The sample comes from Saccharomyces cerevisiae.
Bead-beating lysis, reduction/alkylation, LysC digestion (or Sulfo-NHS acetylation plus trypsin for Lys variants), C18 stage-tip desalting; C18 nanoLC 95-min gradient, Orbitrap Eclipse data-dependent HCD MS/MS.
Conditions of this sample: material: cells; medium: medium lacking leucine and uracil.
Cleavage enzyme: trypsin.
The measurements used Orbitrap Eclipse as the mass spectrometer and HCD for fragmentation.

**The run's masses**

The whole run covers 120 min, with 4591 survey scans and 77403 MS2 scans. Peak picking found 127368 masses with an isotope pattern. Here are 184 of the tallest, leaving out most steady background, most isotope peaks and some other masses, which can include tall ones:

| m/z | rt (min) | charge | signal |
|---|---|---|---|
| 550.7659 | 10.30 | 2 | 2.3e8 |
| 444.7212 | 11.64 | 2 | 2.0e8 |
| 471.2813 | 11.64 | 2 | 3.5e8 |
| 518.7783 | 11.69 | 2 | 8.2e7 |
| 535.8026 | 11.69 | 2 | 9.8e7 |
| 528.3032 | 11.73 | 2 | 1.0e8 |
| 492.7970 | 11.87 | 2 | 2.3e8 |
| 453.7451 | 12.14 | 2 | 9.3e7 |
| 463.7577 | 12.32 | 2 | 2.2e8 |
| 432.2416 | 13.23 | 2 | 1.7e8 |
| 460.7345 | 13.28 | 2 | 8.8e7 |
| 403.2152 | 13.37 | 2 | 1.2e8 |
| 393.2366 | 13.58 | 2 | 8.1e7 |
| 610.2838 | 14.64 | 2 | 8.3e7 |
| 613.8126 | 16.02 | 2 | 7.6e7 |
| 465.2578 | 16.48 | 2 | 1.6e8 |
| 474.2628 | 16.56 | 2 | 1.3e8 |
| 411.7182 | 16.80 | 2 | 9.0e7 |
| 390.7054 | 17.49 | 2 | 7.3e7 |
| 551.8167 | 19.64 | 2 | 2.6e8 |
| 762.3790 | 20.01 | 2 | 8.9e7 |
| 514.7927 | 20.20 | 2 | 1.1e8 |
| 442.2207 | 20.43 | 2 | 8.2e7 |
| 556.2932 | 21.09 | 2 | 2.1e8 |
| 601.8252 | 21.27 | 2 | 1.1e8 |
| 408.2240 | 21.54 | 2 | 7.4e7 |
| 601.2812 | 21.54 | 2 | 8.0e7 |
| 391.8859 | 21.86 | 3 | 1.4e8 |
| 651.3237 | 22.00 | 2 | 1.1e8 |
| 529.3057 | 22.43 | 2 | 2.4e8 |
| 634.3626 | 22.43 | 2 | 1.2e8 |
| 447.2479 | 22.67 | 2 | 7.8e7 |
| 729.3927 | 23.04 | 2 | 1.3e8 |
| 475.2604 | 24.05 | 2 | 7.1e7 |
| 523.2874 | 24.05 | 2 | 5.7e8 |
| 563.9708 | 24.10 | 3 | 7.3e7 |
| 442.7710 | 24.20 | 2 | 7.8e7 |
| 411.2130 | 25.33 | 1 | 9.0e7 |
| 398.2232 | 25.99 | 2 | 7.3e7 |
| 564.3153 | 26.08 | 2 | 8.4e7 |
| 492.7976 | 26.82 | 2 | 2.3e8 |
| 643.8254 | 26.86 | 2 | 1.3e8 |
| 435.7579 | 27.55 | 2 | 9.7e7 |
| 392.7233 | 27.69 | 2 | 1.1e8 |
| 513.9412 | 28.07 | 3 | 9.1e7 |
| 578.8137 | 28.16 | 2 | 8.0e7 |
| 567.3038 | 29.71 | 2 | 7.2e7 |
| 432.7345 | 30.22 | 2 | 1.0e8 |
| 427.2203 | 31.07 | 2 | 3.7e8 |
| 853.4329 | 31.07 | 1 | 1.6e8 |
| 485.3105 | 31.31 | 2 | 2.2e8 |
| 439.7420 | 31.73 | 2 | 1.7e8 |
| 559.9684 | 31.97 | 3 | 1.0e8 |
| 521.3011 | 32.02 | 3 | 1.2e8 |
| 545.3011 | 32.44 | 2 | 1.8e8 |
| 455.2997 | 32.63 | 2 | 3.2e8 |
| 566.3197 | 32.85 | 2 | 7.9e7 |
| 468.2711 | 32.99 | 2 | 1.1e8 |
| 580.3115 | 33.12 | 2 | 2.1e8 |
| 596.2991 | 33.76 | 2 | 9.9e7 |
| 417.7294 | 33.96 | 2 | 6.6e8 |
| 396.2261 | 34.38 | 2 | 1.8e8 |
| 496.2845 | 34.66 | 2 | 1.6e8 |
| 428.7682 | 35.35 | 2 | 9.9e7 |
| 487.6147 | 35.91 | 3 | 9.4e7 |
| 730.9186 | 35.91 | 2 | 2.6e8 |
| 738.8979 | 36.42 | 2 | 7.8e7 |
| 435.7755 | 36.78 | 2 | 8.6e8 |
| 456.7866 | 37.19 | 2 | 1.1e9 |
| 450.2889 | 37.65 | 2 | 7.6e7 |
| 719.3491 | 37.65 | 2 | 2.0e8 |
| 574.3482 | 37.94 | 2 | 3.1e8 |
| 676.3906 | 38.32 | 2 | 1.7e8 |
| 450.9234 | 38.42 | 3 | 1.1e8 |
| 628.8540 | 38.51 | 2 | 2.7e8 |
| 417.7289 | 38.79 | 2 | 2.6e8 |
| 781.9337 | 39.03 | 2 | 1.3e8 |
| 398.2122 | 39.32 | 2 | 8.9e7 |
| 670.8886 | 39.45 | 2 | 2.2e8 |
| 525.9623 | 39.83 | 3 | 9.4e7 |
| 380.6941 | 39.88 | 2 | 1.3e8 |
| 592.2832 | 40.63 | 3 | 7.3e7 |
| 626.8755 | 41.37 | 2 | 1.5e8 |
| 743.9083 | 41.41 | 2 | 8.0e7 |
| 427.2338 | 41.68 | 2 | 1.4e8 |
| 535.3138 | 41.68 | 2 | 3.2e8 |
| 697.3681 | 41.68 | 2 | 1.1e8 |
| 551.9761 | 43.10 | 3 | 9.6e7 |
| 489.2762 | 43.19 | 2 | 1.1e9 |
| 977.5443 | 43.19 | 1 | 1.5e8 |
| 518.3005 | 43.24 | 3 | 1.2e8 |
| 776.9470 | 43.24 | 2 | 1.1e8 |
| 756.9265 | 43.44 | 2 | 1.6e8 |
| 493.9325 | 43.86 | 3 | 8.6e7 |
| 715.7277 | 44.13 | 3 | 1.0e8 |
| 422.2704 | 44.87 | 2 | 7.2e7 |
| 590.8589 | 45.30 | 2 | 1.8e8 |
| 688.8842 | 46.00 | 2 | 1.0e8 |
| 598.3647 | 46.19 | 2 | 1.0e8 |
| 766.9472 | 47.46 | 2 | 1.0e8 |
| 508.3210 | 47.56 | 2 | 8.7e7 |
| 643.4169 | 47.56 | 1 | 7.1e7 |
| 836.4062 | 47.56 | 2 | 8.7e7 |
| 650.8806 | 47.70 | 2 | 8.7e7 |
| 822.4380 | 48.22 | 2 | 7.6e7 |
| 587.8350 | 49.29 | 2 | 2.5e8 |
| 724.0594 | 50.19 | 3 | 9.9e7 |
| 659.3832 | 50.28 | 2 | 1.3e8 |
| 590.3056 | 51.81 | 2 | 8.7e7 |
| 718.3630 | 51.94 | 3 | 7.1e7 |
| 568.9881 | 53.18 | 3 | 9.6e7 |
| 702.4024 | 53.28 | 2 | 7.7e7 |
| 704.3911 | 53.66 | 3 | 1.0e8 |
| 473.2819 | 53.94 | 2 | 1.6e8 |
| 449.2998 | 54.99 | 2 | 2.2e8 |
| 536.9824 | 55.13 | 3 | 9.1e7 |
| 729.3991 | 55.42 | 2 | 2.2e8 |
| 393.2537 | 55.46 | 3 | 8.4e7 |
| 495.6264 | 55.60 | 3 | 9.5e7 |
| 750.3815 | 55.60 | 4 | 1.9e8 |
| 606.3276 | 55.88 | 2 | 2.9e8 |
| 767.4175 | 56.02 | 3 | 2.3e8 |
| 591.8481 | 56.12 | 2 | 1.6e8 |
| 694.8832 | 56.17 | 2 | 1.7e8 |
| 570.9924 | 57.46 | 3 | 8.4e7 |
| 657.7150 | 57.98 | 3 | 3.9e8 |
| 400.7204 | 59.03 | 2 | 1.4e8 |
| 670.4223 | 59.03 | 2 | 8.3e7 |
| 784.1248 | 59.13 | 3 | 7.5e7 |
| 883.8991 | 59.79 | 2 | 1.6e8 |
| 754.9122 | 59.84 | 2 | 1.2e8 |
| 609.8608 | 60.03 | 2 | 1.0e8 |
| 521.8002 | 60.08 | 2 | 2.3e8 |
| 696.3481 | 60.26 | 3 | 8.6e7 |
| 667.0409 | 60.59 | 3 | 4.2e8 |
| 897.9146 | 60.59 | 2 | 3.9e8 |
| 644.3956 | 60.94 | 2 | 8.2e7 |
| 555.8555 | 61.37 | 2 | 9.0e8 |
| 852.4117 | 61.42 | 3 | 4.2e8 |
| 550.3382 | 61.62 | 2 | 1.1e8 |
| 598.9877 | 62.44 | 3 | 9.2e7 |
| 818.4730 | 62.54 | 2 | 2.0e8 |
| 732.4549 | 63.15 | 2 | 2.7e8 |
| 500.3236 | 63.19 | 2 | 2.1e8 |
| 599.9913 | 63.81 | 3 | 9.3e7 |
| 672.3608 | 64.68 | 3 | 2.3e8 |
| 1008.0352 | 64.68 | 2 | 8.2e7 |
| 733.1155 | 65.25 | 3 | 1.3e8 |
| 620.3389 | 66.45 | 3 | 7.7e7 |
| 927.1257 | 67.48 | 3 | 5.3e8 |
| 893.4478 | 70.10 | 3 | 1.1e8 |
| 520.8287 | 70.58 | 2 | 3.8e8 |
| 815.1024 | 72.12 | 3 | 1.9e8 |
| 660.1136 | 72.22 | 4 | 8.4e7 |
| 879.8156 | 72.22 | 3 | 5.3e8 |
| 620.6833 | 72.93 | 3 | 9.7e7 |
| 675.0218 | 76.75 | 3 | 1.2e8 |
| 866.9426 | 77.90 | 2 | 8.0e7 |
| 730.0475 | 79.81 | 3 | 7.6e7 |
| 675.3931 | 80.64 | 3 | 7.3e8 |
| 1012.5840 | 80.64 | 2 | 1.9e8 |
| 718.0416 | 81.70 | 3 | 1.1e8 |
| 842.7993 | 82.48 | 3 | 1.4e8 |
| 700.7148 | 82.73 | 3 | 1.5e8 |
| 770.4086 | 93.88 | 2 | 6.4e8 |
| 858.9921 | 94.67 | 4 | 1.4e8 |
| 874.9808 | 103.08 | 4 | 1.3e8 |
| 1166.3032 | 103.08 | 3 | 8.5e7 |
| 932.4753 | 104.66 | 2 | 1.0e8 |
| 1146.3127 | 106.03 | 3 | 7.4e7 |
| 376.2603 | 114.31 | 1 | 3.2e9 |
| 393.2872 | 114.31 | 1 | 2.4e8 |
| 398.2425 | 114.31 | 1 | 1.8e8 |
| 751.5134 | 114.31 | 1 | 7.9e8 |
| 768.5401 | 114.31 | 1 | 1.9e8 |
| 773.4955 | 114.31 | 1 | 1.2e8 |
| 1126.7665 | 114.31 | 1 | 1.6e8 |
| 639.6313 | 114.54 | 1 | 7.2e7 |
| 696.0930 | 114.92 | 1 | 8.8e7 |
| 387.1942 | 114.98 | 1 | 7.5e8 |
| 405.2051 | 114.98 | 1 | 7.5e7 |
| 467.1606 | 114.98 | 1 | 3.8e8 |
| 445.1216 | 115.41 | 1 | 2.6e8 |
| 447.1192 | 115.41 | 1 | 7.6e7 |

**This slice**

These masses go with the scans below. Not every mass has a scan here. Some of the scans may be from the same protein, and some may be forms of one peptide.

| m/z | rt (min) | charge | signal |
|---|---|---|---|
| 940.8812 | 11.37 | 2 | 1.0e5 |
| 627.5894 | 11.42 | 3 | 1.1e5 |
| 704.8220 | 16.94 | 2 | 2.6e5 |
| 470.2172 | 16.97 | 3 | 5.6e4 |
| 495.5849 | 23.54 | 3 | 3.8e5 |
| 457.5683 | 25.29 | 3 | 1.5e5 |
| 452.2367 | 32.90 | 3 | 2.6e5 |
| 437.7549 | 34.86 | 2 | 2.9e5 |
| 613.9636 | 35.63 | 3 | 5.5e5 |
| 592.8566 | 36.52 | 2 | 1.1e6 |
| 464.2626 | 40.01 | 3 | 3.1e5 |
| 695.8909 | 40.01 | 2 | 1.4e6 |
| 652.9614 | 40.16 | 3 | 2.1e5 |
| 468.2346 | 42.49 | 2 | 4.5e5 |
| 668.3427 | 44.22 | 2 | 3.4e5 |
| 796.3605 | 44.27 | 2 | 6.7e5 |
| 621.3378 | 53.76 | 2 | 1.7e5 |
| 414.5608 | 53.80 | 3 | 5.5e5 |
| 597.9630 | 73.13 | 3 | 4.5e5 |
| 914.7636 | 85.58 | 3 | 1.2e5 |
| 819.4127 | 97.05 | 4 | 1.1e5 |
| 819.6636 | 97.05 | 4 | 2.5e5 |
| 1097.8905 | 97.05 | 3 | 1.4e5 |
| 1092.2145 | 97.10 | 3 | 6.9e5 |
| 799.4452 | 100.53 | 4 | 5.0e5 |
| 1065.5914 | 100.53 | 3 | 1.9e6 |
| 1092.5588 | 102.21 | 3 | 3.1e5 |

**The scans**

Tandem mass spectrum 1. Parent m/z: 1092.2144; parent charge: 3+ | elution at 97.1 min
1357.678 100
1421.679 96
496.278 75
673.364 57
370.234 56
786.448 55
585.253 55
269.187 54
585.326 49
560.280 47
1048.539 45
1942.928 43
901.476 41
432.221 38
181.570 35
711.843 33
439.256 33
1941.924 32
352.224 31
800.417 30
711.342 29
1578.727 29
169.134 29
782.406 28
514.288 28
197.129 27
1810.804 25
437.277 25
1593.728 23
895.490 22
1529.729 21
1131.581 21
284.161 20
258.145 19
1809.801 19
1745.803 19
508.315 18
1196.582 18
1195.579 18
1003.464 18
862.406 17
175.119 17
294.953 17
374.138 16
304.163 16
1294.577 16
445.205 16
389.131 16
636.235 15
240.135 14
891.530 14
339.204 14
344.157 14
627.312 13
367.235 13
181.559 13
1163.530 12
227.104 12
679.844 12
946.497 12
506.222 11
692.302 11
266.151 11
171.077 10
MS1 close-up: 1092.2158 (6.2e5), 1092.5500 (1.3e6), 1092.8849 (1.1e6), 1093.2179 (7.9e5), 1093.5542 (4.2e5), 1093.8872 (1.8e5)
Peaks accounted for:
y1 175.119
y2 304.163
b4-18 367.235
y3 432.221
y4 560.280
y5 673.364
y6 786.448
y7 901.476
y8 1048.539
First choice: GLLTSGAQ[+0.9840]SLVSK[+42.0106]PVSEGDPEMFDILQQER 80%; alternatively GLLTSGAQSLVSK[+42.0106]PVSEGDPEMFDILQQER via the M+1 peak 10%
Source protein: Serine hydroxymethyltransferase, mitochondrial (SHM1, P37292)

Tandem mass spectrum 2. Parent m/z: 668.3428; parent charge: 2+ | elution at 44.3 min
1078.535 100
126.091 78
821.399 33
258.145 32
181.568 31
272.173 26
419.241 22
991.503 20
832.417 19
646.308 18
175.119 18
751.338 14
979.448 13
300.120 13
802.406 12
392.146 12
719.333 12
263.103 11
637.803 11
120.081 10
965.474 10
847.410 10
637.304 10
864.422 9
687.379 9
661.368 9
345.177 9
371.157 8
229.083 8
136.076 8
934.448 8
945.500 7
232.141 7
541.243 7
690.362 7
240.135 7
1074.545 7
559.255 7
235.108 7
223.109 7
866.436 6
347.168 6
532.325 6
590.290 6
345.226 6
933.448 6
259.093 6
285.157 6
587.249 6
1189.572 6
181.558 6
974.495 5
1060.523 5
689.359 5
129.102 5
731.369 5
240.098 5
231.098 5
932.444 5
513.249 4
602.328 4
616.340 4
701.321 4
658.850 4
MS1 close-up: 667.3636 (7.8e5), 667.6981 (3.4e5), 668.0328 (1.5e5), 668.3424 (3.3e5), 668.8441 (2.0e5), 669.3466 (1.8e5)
Peaks accounted for:
imm F 120.081
imm K(ac)-17 126.091
y1 175.119
b2-18 240.135
b2 258.145
y2 272.173
b3 345.177
y3 419.241
y4 532.325
y5 661.368
y6 821.399
y7 991.503
y8-18 1060.523
y8 1078.535
First choice: SK[+42.0106]SK[+42.0106]C[+57.0215]EIFPR 90%
Source protein: Transcription factor PDR1 (PDR1, P12383)

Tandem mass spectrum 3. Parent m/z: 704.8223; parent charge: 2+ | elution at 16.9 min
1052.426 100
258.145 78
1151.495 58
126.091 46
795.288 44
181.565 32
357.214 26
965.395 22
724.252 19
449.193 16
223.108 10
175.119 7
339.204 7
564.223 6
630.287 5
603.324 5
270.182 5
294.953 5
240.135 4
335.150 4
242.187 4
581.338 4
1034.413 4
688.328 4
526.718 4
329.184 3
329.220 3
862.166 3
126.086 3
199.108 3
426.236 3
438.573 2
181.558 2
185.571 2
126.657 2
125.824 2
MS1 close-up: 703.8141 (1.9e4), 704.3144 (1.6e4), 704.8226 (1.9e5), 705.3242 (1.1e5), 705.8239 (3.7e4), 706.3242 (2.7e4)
Peaks accounted for:
imm K(ac)-17 126.091
y1 175.119
b2-18 240.135
int(K[+42.0106]V-28) 242.187
b2 258.145
int(K[+42.0106]V) 270.182
int(SK[+42.0106]A) 329.184
a3 329.220
y2 335.150
b3-18 339.204
b3 357.214
b4-18 426.236
y3 449.193
y8^2 526.718
y4 564.223
y5 724.252
y6 795.288
y7 965.395
y8-18 1034.413
y8 1052.426
y9 1151.495
First choice: SK[+42.0106]VSK[+42.0106]AC[+57.0215]DNC[+57.0215]R 90%
Source protein: Transcription factor PDR1 (PDR1, P12383)

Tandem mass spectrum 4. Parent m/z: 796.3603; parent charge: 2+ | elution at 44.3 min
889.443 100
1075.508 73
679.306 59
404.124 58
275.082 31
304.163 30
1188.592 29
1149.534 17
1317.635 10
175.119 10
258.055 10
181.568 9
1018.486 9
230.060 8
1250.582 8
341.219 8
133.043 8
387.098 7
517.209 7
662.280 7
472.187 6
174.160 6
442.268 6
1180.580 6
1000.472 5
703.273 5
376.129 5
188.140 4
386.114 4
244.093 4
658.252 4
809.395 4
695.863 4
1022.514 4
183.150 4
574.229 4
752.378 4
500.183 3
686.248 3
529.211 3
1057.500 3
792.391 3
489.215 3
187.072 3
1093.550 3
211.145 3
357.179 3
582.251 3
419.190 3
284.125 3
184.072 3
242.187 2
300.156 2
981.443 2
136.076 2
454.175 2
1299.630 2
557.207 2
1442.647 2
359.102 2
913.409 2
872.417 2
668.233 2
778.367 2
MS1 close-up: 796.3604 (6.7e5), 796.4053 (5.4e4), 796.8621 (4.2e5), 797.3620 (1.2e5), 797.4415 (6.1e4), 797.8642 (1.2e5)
Peaks accounted for:
a1 133.043
imm Y 136.076
y1 175.119
int(PI-28) 183.150
int(GE) 187.072
int(PI) 211.145
int(NE) 244.093
b2-17 258.055
b2 275.082
int(GEP) 284.125
int(ELG) 300.156
y2 304.163
int(NEL) 357.179
a3 376.129
b3-18 386.114
b3-17 387.098
b3 404.124
y3 419.190
a4 489.215
b4-17 500.183
b4 517.209
b5-17 557.207
b5 574.229
y4 582.251
y5-17 662.280
y5 679.306
b6-17 686.248
b6 703.273
y6 792.391
y7-17 872.417
y7 889.443
b8 913.409
y8-18 1000.472
y8 1018.486
y9-18 1057.500
y9 1075.508
y10 1188.592
y11-18 1299.630
y11 1317.635
First choice: C[+57.0215]NELGEPIPYDER 99%
Source protein: High-affinity nicotinic acid transporter (TNA1, P53322)

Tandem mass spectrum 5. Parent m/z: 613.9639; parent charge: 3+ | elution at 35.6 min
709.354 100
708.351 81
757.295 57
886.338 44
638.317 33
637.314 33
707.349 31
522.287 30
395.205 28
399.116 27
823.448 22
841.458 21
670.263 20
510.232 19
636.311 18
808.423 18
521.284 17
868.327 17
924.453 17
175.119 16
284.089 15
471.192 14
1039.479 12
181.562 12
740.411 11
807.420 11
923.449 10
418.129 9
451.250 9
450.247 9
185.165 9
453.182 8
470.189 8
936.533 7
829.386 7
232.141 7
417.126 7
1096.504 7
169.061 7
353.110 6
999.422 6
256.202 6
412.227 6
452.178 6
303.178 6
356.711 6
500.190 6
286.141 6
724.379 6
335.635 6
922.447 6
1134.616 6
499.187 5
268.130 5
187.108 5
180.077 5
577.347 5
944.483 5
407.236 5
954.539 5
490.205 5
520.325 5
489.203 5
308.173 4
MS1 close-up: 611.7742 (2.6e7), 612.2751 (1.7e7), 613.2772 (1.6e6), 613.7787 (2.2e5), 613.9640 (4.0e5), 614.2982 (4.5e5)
Peaks accounted for:
y1 175.119
a2 185.165
y2 232.141
y5^2 335.635
y3 395.205
b7-18^2 412.227
y4 510.232
b4 520.325
b5 577.347
y5 670.263
b6 740.411
y6 757.295
b7-18 823.448
b7 841.458
y7-18 868.327
y7 886.338
b8-18 936.533
b8 954.539
y8 999.422
First choice: VLK[+42.0106]HGYTIESC[+57.0215]DYGR 98%
Source protein: Uncharacterized protein YDL144C (YDL144C, Q07589)

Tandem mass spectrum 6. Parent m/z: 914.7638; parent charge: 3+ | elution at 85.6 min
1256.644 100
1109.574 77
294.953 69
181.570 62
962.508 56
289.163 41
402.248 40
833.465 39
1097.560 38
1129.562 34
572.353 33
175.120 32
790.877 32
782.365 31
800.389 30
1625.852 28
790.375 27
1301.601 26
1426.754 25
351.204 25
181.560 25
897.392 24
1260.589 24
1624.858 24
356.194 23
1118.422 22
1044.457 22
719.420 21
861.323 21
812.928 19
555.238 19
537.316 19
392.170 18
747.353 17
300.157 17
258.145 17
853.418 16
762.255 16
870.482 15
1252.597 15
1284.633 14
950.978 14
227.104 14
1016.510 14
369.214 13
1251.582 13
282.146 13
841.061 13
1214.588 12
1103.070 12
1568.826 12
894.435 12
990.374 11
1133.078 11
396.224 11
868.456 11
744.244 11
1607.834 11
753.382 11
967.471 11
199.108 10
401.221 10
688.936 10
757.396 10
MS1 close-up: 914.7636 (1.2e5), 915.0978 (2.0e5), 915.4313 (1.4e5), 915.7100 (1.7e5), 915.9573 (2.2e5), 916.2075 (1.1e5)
Peaks accounted for:
y1 175.120
int(PT) 199.108
int(AVE-18) 282.146
y3 289.163
int(AVE) 300.157
int(PTK[+42.0106]-18) 351.204
int(PTK[+42.0106]) 369.214
y4 402.248
y5 572.353
y6 719.420
b7-18 744.244
b7 762.255
y13^2 812.928
y7 833.465
b8 861.323
y14-17^2 868.456
y8 962.508
b9 990.374
y9 1109.574
b10 1118.422
y10 1256.644
y11 1426.754
y13-17 1607.834
y13 1624.858
y13 isotope 1625.852
First choice: C[+57.0215]TDGPC[+57.0215]AVEQPTK[+42.0106]FFENFK[+42.0106]LGGR 90%
Source protein: Transcription factor PDR1 (PDR1, P12383)

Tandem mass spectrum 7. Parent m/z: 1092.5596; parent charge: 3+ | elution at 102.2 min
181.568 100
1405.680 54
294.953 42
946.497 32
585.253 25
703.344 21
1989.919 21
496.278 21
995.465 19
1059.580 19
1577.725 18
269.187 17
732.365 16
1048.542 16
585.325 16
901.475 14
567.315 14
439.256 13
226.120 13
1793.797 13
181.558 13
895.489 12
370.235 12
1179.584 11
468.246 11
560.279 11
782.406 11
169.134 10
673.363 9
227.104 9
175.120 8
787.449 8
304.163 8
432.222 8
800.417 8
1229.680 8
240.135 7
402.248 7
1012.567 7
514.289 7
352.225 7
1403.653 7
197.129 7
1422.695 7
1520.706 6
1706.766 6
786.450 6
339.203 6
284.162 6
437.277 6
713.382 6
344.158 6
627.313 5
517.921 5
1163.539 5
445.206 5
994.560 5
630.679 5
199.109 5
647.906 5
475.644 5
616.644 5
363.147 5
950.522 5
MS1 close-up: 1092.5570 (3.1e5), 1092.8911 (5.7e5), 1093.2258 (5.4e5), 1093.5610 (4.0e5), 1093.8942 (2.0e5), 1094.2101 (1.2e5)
Peaks accounted for:
y1 175.120
int(PVS) 284.162
y2 304.163
int(SGAQ) 344.158
y3 432.222
y4 560.279
int(PVSEGD) 585.253
y5 673.363
y11^2 703.344
y6 786.450
y6 isotope 787.449
y7 901.475
y17^2 995.465
y8 1048.542
y9 1179.584
y11 1405.680
y12 1520.706
y13 1577.725
y14 1706.766
y15 1793.797
y17 1989.919
First choice: GLLTSGAQSLVSK[+42.0106]PVSEGDPEMFDILQQER via the M+2 peak 70%; alternatively [+42.0106]-GLLTSGAQSLVSKPVSEGDPEMFDILQQER via the M+2 peak 30%
Source protein: Serine hydroxymethyltransferase, mitochondrial (SHM1, P37292)

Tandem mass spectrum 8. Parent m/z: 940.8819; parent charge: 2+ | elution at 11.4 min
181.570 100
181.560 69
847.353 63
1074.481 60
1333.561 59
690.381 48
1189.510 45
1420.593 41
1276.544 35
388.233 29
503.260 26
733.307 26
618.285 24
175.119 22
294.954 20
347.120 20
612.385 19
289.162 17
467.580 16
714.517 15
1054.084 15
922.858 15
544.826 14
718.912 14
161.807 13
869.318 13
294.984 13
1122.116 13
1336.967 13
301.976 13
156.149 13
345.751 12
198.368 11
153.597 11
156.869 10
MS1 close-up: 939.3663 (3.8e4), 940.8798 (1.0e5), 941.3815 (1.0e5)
Peaks accounted for:
y1 175.119
y2 289.162
b4 347.120
y3 388.233
y4 503.260
y5 618.285
y6 733.307
y7 847.353
y9 1074.481
y10 1189.510
y11 1276.544
y12 1333.561
y13 1420.593
First choice: SSGDNSGSDGK[+42.0106]NDDDVNR 99%
Source protein: Transcription factor PDR1 (PDR1, P12383)

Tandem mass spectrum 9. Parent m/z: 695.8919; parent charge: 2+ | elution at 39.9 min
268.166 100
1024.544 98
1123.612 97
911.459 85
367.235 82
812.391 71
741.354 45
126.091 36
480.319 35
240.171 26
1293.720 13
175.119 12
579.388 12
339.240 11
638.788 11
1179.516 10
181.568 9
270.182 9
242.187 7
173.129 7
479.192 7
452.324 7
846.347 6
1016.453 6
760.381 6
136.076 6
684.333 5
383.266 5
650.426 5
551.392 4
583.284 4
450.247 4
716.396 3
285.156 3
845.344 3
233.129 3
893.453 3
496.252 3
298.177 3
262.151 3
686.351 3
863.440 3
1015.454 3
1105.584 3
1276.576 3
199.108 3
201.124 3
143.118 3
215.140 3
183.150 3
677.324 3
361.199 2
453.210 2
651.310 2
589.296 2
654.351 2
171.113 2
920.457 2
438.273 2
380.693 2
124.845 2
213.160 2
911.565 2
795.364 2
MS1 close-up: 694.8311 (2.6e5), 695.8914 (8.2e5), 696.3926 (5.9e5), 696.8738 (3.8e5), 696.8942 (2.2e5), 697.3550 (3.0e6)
Peaks accounted for:
imm K(ac)-17 126.091
imm Y 136.076
imm K(ac) 143.118
int(VA) 171.113
y1 175.119
int(VI) 213.160
a2 240.171
int(K[+42.0106]V-28) 242.187
y2 262.151
b2 268.166
int(K[+42.0106]V) 270.182
a3 339.240
b3 367.235
int(K[+42.0106]VI) 383.266
a4 452.324
b4 480.319
y4 496.252
a5 551.392
b5 579.388
y5 583.284
b6 650.426
y6 684.333
y7 741.354
y8-17 795.364
y8 812.391
y9-18 893.453
y9 911.459
y10 1024.544
y11 1123.612
y12 1293.720
First choice: PK[+42.0106]VIVAGTSAYSR 99%
Source protein: Serine hydroxymethyltransferase, mitochondrial (SHM1, P37292)

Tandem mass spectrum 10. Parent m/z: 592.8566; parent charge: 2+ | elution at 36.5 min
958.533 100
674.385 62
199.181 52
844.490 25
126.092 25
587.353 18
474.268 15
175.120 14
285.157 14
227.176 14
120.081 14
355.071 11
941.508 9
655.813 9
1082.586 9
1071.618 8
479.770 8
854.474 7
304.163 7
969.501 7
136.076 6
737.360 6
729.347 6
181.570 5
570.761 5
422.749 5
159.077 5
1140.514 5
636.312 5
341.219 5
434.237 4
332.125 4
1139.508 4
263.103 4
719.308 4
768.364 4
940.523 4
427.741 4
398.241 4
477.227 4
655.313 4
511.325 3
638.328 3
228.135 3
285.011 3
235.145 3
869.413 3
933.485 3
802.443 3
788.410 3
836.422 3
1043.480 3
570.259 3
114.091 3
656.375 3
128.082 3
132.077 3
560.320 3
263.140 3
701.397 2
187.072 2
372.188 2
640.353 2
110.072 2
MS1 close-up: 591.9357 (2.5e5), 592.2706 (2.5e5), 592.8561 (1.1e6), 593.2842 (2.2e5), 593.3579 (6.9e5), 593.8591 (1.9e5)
Peaks accounted for:
imm K(ac)-17 126.092
y1 175.120
a2 199.181
b2 227.176
int(IN) 228.135
int(NK[+42.0106]) 285.157
y2 304.163
b3 341.219
int(NK[+42.0106]S) 372.188
int(INK[+42.0106]) 398.241
y6^2 422.749
y3 474.268
y7^2 479.770
b4 511.325
y4 587.353
y5-18 656.375
y5 674.385
y6 844.490
y7-18 940.523
y7-17 941.508
y7 958.533
y8 1071.618
First choice: LINK[+42.0106]SLK[+42.0106]ER 90%
Source protein: DNA ligase 1 (CDC9, P04819)

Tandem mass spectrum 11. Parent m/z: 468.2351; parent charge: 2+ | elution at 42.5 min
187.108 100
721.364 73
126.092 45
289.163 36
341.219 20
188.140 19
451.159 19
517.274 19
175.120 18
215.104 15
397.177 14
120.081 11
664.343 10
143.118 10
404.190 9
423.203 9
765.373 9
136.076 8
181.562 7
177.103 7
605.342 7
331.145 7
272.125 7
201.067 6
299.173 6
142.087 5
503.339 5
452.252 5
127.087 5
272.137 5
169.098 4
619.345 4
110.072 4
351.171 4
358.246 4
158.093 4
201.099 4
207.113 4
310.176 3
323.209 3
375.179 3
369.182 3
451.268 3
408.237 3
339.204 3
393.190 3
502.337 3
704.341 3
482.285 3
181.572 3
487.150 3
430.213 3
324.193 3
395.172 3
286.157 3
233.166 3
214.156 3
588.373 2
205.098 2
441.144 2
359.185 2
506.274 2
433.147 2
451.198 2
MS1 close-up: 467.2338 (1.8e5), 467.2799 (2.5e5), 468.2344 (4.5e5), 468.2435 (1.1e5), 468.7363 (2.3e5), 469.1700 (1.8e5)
Peaks accounted for:
imm F 120.081
y1-17 158.093
y1 175.120
int(GF-28) 177.103
a2 187.108
int(GF) 205.098
b2 215.104
b3 272.125
y2-17 272.137
y2 289.163
y3 404.190
y4 517.274
y5 664.343
y6-17 704.341
y6 721.364
First choice: DVGFLDNR 99%
Source protein: Transcription factor PDR1 (PDR1, P12383)

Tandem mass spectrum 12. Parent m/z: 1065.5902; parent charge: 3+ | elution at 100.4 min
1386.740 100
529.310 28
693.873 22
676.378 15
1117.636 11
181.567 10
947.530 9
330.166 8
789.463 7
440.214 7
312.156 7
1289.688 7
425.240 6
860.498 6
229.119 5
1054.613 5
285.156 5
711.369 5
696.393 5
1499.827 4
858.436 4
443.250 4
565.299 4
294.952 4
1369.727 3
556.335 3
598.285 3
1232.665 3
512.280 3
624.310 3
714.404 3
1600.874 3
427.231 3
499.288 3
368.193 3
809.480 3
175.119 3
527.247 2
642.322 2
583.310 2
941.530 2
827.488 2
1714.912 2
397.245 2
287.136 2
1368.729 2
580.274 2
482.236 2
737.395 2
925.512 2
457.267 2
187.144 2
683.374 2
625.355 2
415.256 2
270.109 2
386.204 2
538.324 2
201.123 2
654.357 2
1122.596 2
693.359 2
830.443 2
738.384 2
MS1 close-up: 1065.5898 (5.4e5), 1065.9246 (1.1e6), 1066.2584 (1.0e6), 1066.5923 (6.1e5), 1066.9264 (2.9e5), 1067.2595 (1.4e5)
Peaks accounted for:
y1 175.119
a2 201.123
b2 229.119
int(PGD) 270.109
int(NK[+42.0106]) 285.156
b3-18 312.156
b3 330.166
int(K[+42.0106]NT-18) 368.193
int(K[+42.0106]NT) 386.204
a4 415.256
b4-18 425.240
int(AANK[+42.0106]) 427.231
int(PGDK[+42.0106]) 440.214
b4 443.250
int(ETIL) 457.267
int(K[+42.0106]NTI) 499.288
y5-17 512.280
int(PGDK[+42.0106]S) 527.247
y5 529.310
b5-18 538.324
b5 556.335
int(PGDK[+42.0106]SA) 598.285
b6-18 625.355
y6 676.378
y13^2 693.873
b7-18 696.393
b7 714.404
y7 789.463
b8-18 809.480
b8 827.488
y8 860.498
b9 941.530
y9 947.530
b10 1054.613
y10 1117.636
y11 1232.665
y12 1289.688
y13-18 1368.729
y13-18 isotope 1369.727
y13 1386.740
y14 1499.827
y15 1600.874
y16 1714.912
First choice: VETILSALNIAANK[+42.0106]NTIPGDK[+42.0106]SALFPSGLR 90%
Source protein: Serine hydroxymethyltransferase, mitochondrial (SHM1, P37292)

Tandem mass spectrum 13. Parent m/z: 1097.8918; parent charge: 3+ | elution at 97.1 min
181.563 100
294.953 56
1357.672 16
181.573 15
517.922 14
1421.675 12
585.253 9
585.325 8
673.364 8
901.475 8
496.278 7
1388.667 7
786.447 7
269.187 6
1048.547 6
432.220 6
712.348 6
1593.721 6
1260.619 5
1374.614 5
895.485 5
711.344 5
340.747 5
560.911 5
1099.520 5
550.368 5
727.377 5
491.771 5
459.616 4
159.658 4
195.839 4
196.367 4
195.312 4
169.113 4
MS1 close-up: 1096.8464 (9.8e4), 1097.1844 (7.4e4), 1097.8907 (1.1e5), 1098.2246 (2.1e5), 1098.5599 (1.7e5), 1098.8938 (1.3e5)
Peaks accounted for:
y3 432.220
b5-18 496.278
int(PVSEGD) 585.253
y5 673.364
y11^2 711.344
y6 786.447
y7 901.475
y8 1048.547
y22^2 1260.619
y11-64 1357.672
y25^2 1388.667
y11 1421.675
y13 1593.721
First choice: [+42.0106]-GLLTSGAQSLVSKPVSEGDPEM[+15.9949]FDILQQER via the M+2 peak 70%; alternatively GLLTSGAQSLVSK[+42.0106]PVSEGDPEM[+15.9949]FDILQQER via the M+2 peak 20%
Source protein: Serine hydroxymethyltransferase, mitochondrial (SHM1, P37292)

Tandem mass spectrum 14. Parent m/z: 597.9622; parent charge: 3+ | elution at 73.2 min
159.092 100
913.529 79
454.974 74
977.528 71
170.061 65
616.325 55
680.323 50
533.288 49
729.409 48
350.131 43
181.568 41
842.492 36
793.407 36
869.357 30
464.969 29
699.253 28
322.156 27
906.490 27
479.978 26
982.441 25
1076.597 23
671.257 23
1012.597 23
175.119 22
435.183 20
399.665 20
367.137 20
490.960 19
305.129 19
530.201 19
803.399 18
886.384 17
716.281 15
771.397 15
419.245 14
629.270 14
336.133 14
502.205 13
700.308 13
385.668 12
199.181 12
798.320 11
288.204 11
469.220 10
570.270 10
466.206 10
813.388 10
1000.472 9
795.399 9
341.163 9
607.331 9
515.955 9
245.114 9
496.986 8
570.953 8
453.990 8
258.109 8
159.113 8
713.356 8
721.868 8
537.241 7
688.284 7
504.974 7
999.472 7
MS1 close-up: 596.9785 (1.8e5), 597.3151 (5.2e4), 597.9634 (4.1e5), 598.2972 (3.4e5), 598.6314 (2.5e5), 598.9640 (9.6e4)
Peaks accounted for: none made
First choice: unknown

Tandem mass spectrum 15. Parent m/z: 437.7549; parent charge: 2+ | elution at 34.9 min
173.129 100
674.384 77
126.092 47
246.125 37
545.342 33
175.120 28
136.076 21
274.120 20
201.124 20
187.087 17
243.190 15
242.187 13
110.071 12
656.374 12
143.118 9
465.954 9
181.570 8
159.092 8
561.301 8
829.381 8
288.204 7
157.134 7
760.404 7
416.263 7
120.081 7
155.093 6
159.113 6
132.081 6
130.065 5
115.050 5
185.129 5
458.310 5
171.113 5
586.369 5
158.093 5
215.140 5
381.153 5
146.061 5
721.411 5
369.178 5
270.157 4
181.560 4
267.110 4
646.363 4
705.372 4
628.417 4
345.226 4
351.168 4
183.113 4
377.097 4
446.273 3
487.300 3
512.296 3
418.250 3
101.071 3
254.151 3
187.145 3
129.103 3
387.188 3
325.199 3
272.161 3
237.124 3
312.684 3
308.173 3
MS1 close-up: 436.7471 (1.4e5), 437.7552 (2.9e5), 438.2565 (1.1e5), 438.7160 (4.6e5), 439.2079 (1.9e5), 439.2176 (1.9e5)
Peaks accounted for:
imm K(ac)-17 126.092
imm K(ac) 143.118
y1-17 158.093
a2 173.129
y1 175.120
b2-18 183.113
b2 201.124
y2 288.204
int(ESK[+42.0106]-18) 369.178
int(ESK[+42.0106]) 387.188
y3 458.310
y4 545.342
y5-18 656.374
y5 674.384
First choice: SLESK[+42.0106]LR 90%
Source protein: DNA ligase 1 (CDC9, P04819)

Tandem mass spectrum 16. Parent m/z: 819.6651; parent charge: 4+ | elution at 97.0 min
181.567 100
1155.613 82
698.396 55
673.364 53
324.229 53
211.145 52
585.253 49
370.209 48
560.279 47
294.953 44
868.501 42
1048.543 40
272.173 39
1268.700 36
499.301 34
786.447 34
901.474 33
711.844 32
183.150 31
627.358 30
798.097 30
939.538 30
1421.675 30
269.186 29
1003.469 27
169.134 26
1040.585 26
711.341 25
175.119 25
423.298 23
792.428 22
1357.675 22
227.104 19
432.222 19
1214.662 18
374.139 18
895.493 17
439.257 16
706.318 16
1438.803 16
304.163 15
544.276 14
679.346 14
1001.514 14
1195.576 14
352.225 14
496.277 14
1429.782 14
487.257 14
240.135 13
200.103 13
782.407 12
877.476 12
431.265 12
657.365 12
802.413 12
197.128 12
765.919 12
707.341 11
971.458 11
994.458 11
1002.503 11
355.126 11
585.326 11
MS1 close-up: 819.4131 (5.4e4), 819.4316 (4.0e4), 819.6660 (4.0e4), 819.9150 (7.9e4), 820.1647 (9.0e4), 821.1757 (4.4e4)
Peaks accounted for:
y1 175.119
y2 304.163
y3 432.222
y4 560.279
y5 673.364
y6 786.447
b18^2 877.476
y7 901.474
y8 1048.543
b26^2 1357.675
First choice: GLLTSGAQSLVSK[+42.0106]PVSEGDPEMFDILQQER via the M+2 peak 60%; alternatively GLLTSGAQ[+0.9840]SLVSK[+42.0106]PVSEGDPEMFDILQQER via the M+1 peak 25%; alternatively something unlisted 15%
Source protein: Serine hydroxymethyltransferase, mitochondrial (SHM1, P37292)

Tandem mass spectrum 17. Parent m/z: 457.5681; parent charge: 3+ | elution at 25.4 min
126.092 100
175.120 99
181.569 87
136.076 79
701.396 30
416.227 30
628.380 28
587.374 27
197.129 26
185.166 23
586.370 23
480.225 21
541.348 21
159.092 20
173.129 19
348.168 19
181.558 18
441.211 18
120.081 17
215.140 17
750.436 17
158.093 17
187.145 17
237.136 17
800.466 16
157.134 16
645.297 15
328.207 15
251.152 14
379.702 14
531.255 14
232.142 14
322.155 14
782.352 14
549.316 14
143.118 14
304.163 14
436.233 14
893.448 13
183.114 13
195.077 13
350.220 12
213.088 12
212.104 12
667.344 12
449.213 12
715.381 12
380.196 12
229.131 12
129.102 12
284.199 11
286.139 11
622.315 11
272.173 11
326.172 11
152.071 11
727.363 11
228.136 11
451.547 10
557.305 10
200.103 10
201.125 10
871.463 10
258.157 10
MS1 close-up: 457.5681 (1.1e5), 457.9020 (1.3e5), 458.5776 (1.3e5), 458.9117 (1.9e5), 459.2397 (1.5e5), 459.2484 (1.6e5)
Peaks accounted for:
y1-17 158.093
y1 175.120
b2 200.103
y3^2 212.104
y2-64 258.157
y2 322.155
y4-64 416.227
b4 436.233
y4 480.225
y5-64 531.255
b5 549.316
y6-64 645.297
y8-64 871.463
First choice: AQVHLLNDGTM[+15.9949]R 99%
Source protein: DNA ligase 1 (CDC9, P04819)

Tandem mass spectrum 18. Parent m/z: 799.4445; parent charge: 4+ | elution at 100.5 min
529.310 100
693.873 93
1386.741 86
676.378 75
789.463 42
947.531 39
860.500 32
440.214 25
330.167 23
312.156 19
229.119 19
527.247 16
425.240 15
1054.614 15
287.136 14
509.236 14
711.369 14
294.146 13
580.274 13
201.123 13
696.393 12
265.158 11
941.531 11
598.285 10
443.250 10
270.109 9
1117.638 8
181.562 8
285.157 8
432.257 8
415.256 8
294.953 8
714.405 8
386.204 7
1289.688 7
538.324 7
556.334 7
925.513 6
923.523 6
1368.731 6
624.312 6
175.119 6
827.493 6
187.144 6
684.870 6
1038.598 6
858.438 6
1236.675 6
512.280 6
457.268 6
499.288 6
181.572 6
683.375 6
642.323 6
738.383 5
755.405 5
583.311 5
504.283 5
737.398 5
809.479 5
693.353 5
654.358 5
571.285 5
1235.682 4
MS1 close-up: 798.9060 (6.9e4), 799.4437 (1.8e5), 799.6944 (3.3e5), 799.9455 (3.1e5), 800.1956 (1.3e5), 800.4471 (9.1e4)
Same neutral mass as scan 12, at another charge and at about the same time. Shared peaks include that scan's y6, y7, y8, y9, y10, y12, y13 and y13^2.
Peaks accounted for:
y1 175.119
a2 201.123
b2 229.119
y5^2 265.158
int(PGD) 270.109
int(NK[+42.0106]) 285.157
b3-18 312.156
b3 330.167
int(K[+42.0106]NT) 386.204
a4 415.256
b4-18 425.240
y4 432.257
int(PGDK[+42.0106]) 440.214
b4 443.250
int(ETIL) 457.268
int(K[+42.0106]NTI) 499.288
y5-17 512.280
int(PGDK[+42.0106]S) 527.247
y5 529.310
b5-18 538.324
b5 556.334
int(PGDK[+42.0106]SA) 598.285
y6 676.378
y13-18^2 684.870
y13^2 693.873
b7-18 696.393
b7 714.405
y7 789.463
b8-18 809.479
b8 827.493
y8 860.500
b9-18 923.523
b9 941.531
y9 947.531
b10 1054.614
y10 1117.638
y12 1289.688
y13-18 1368.731
y13 1386.741
First choice: VETILSALNIAANK[+42.0106]NTIPGDK[+42.0106]SALFPSGLR 90%
Source protein: Serine hydroxymethyltransferase, mitochondrial (SHM1, P37292)

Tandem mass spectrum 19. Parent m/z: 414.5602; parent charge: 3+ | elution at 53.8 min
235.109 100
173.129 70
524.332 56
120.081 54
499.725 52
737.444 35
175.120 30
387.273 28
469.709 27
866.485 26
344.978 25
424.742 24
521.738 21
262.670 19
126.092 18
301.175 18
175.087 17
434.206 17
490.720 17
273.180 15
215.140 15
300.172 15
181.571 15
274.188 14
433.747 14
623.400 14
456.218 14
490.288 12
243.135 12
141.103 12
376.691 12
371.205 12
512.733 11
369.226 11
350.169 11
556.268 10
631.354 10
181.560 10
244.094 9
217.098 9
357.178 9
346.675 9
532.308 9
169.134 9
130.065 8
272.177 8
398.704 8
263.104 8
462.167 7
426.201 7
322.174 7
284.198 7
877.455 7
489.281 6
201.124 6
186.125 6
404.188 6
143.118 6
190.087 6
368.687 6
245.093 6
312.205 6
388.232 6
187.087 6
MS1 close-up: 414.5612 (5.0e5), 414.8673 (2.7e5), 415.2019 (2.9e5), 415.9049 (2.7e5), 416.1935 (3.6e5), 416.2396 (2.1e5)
Peaks accounted for:
imm F 120.081
y1 175.120
int(IE-28) 215.140
a2 235.109
int(IE) 243.135
int(EN) 244.094
b2-18 245.093
y4^2 262.670
b2 263.104
y2 274.188
y5^2 312.205
int(IEN) 357.178
y6^2 369.226
y3 387.273
y7-18^2 424.742
y7^2 433.747
y8^2 490.288
y4 524.332
y5 623.400
y6 737.444
y7 866.485
First choice: DFIENVHLVR 99%
Source protein: Transcription factor PDR1 (PDR1, P12383)

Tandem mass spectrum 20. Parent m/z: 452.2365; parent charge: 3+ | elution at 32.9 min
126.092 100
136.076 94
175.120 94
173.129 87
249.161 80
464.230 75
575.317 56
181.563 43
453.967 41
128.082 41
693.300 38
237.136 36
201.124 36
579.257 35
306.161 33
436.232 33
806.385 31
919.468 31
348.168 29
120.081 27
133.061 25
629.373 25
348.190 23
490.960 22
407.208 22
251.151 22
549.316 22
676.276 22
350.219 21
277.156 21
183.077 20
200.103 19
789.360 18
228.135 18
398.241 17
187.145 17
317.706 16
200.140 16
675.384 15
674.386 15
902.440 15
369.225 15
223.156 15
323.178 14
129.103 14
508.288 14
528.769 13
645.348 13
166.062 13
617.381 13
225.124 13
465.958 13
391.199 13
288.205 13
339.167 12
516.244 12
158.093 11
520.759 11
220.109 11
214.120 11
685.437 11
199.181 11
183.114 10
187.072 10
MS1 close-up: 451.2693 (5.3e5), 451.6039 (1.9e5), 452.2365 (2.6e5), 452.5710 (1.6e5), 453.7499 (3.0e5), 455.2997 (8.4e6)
Relative to scan 17, the neutral mass is about 15.99 Da lighter. Recurring here: scan 17's b2, b4, b5 and y1. Moved by the same mass: scan 17's y2 to 306.161, y4 to 464.230.
Peaks accounted for:
y1-17 158.093
y1 175.120
b2-17 183.077
b2 200.103
y2 306.161
int(VHL) 350.219
y3 407.208
b4 436.232
y4 464.230
y9^2 528.769
b5 549.316
y5 579.257
y6-17 676.276
y6 693.300
y7-17 789.360
y7 806.385
y8-17 902.440
y8 919.468
First choice: AQVHLLNDGTMR 99%
Source protein: DNA ligase 1 (CDC9, P04819)

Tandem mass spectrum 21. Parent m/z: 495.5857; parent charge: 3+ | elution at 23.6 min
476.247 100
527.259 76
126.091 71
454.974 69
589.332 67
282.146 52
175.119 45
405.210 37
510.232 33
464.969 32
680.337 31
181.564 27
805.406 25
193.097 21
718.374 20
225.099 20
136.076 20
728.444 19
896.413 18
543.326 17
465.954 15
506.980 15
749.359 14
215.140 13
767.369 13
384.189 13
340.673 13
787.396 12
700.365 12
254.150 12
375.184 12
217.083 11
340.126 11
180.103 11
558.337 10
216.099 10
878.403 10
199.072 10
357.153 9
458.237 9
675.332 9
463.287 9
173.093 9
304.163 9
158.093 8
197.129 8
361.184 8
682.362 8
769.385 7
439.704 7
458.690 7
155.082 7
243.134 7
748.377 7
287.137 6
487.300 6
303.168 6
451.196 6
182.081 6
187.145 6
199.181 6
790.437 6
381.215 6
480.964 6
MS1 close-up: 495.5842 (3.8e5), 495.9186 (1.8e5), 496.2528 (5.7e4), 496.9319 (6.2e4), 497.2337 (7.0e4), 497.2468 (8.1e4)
Peaks accounted for:
imm K(ac)-17 126.091
int(AT-18) 155.082
y1-17 158.093
int(AT) 173.093
y1 175.119
int(SE-18) 199.072
int(EL-28) 215.140
int(SE) 217.083
b2 225.099
int(EL) 243.134
y2-17 287.137
y2 304.163
b3 340.126
b5^2 340.673
b6-18^2 375.184
b6^2 384.189
y3 405.210
b7-18^2 439.704
y4-18 458.237
y4 476.247
b4 510.232
y5 589.332
b5 680.337
y6-18 700.365
y6 718.374
b6-18 749.359
b6 767.369
y7-18 787.396
y7 805.406
b7-18 878.403
b7 896.413
First choice: SHDK[+42.0106]K[+42.0106]SELATER 90%
Source protein: High-affinity nicotinic acid transporter (TNA1, P53322)

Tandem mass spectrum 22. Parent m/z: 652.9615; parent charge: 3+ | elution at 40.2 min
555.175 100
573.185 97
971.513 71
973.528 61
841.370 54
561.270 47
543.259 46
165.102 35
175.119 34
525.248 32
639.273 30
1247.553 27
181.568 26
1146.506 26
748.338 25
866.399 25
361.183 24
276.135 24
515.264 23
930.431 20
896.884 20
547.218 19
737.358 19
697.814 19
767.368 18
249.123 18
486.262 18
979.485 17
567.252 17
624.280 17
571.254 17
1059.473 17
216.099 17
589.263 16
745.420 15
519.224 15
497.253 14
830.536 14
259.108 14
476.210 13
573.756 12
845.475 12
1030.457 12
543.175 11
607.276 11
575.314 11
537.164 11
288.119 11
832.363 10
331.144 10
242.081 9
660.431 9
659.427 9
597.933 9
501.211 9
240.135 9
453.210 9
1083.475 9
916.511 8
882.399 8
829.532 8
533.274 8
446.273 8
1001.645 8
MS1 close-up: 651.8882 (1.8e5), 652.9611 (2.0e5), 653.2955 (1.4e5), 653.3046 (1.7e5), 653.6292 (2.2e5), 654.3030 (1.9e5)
Peaks accounted for:
y1 175.119
b2-17 259.108
b2 276.135
int(GET) 288.119
y3 361.183
y4 476.210
y9^2 573.756
y10^2 624.280
y5 639.273
y11^2 697.814
y12^2 748.338
y6 767.368
y14-18^2 832.363
y14^2 841.370
y15-17^2 896.884
y7 930.431
y8 1059.473
y9 1146.506
y10 1247.553
First choice: FQGETFTSEYKYDGER 99%
Source protein: DNA ligase 1 (CDC9, P04819)

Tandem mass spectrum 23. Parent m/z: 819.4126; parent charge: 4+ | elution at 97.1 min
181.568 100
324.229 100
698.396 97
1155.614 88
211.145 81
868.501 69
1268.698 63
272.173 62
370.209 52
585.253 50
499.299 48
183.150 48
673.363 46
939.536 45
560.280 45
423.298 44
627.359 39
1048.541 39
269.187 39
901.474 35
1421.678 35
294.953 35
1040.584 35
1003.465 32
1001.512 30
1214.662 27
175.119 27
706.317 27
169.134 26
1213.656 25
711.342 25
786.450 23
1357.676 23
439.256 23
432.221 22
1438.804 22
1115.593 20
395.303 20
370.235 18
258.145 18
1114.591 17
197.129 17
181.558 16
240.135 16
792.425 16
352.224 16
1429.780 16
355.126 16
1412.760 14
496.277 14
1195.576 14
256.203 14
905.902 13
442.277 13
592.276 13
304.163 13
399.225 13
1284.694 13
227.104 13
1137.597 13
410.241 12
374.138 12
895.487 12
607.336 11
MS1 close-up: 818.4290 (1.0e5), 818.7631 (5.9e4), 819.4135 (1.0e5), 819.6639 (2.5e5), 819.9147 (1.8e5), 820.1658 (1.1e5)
Peaks accounted for:
y1 175.119
a3 256.203
y2 304.163
y3 432.221
y4 560.280
y5 673.363
y6 786.450
y7 901.474
y8 1048.541
b12 1115.593
First choice: GLLTSGAQ[+0.9840]SLVSK[+42.0106]PVSEGDPEMFDILQQER 85%; alternatively something unlisted 15%
Source protein: Serine hydroxymethyltransferase, mitochondrial (SHM1, P37292)

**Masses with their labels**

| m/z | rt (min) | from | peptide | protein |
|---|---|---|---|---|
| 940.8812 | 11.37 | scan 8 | SSGDNSGSDGK[+42.0106]NDDDVNR | PDR1 |
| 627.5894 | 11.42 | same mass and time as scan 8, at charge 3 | SSGDNSGSDGK[+42.0106]NDDDVNR | PDR1 |
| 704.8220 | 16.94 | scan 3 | SK[+42.0106]VSK[+42.0106]AC[+57.0215]DNC[+57.0215]R | PDR1 |
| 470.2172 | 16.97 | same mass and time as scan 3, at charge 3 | SK[+42.0106]VSK[+42.0106]AC[+57.0215]DNC[+57.0215]R | PDR1 |
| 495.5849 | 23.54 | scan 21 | SHDK[+42.0106]K[+42.0106]SELATER | TNA1 |
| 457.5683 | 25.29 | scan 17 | AQVHLLNDGTM[+15.9949]R | CDC9 |
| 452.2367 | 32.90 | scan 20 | AQVHLLNDGTMR | CDC9 |
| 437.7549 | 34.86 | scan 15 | SLESK[+42.0106]LR | CDC9 |
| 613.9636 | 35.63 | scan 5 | VLK[+42.0106]HGYTIESC[+57.0215]DYGR | YDL144C |
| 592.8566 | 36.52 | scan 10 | LINK[+42.0106]SLK[+42.0106]ER | CDC9 |
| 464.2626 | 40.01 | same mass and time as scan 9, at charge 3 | PK[+42.0106]VIVAGTSAYSR | SHM1 |
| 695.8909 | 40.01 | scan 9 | PK[+42.0106]VIVAGTSAYSR | SHM1 |
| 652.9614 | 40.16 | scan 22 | FQGETFTSEYKYDGER | CDC9 |
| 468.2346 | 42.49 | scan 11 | DVGFLDNR | PDR1 |
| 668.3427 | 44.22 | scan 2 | SK[+42.0106]SK[+42.0106]C[+57.0215]EIFPR | PDR1 |
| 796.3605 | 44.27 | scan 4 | C[+57.0215]NELGEPIPYDER | TNA1 |
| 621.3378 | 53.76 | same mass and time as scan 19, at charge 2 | DFIENVHLVR | PDR1 |
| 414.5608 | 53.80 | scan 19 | DFIENVHLVR | PDR1 |
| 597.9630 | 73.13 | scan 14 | unassigned | - |
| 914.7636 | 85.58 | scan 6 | C[+57.0215]TDGPC[+57.0215]AVEQPTK[+42.0106]FFENFK[+42.0106]LGGR | PDR1 |
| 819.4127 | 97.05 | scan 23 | GLLTSGAQ[+0.9840]SLVSK[+42.0106]PVSEGDPEMFDILQQER | SHM1 |
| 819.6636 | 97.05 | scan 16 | GLLTSGAQSLVSK[+42.0106]PVSEGDPEMFDILQQER via the M+2 peak (uncertain) | SHM1 |
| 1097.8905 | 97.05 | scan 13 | [+42.0106]-GLLTSGAQSLVSKPVSEGDPEM[+15.9949]FDILQQER via the M+2 peak (site uncertain) | SHM1 |
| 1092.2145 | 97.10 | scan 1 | GLLTSGAQ[+0.9840]SLVSK[+42.0106]PVSEGDPEMFDILQQER (uncertain) | SHM1 |
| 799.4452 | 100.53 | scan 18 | VETILSALNIAANK[+42.0106]NTIPGDK[+42.0106]SALFPSGLR | SHM1 |
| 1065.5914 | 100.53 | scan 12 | VETILSALNIAANK[+42.0106]NTIPGDK[+42.0106]SALFPSGLR | SHM1 |
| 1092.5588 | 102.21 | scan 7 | GLLTSGAQSLVSK[+42.0106]PVSEGDPEMFDILQQER via the M+2 peak (site uncertain) | SHM1 |

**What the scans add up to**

- Scans 1, 7, 9, 12, 13, 16, 18 and 23: 3 peptides of Serine hydroxymethyltransferase, mitochondrial (SHM1, P37292). These scans cover residues 19-48, 203-215 and 380-409 of its 490 residues.
- Scans 2, 3, 6, 8, 11 and 19: 6 peptides of Transcription factor PDR1 (PDR1, P12383). These scans cover residues 40-50, 115-155, 290-299 and 562-579 of its 1068 residues.
- Scans 4 and 21: 2 peptides of High-affinity nicotinic acid transporter (TNA1, P53322). These scans cover residues 50-61 and 510-522 of its 534 residues.
- Scans 10, 15, 17, 20 and 22: 4 peptides of DNA ligase 1 (CDC9, P04819). These scans cover residues 305-311, 409-436 and 521-529 of its 755 residues.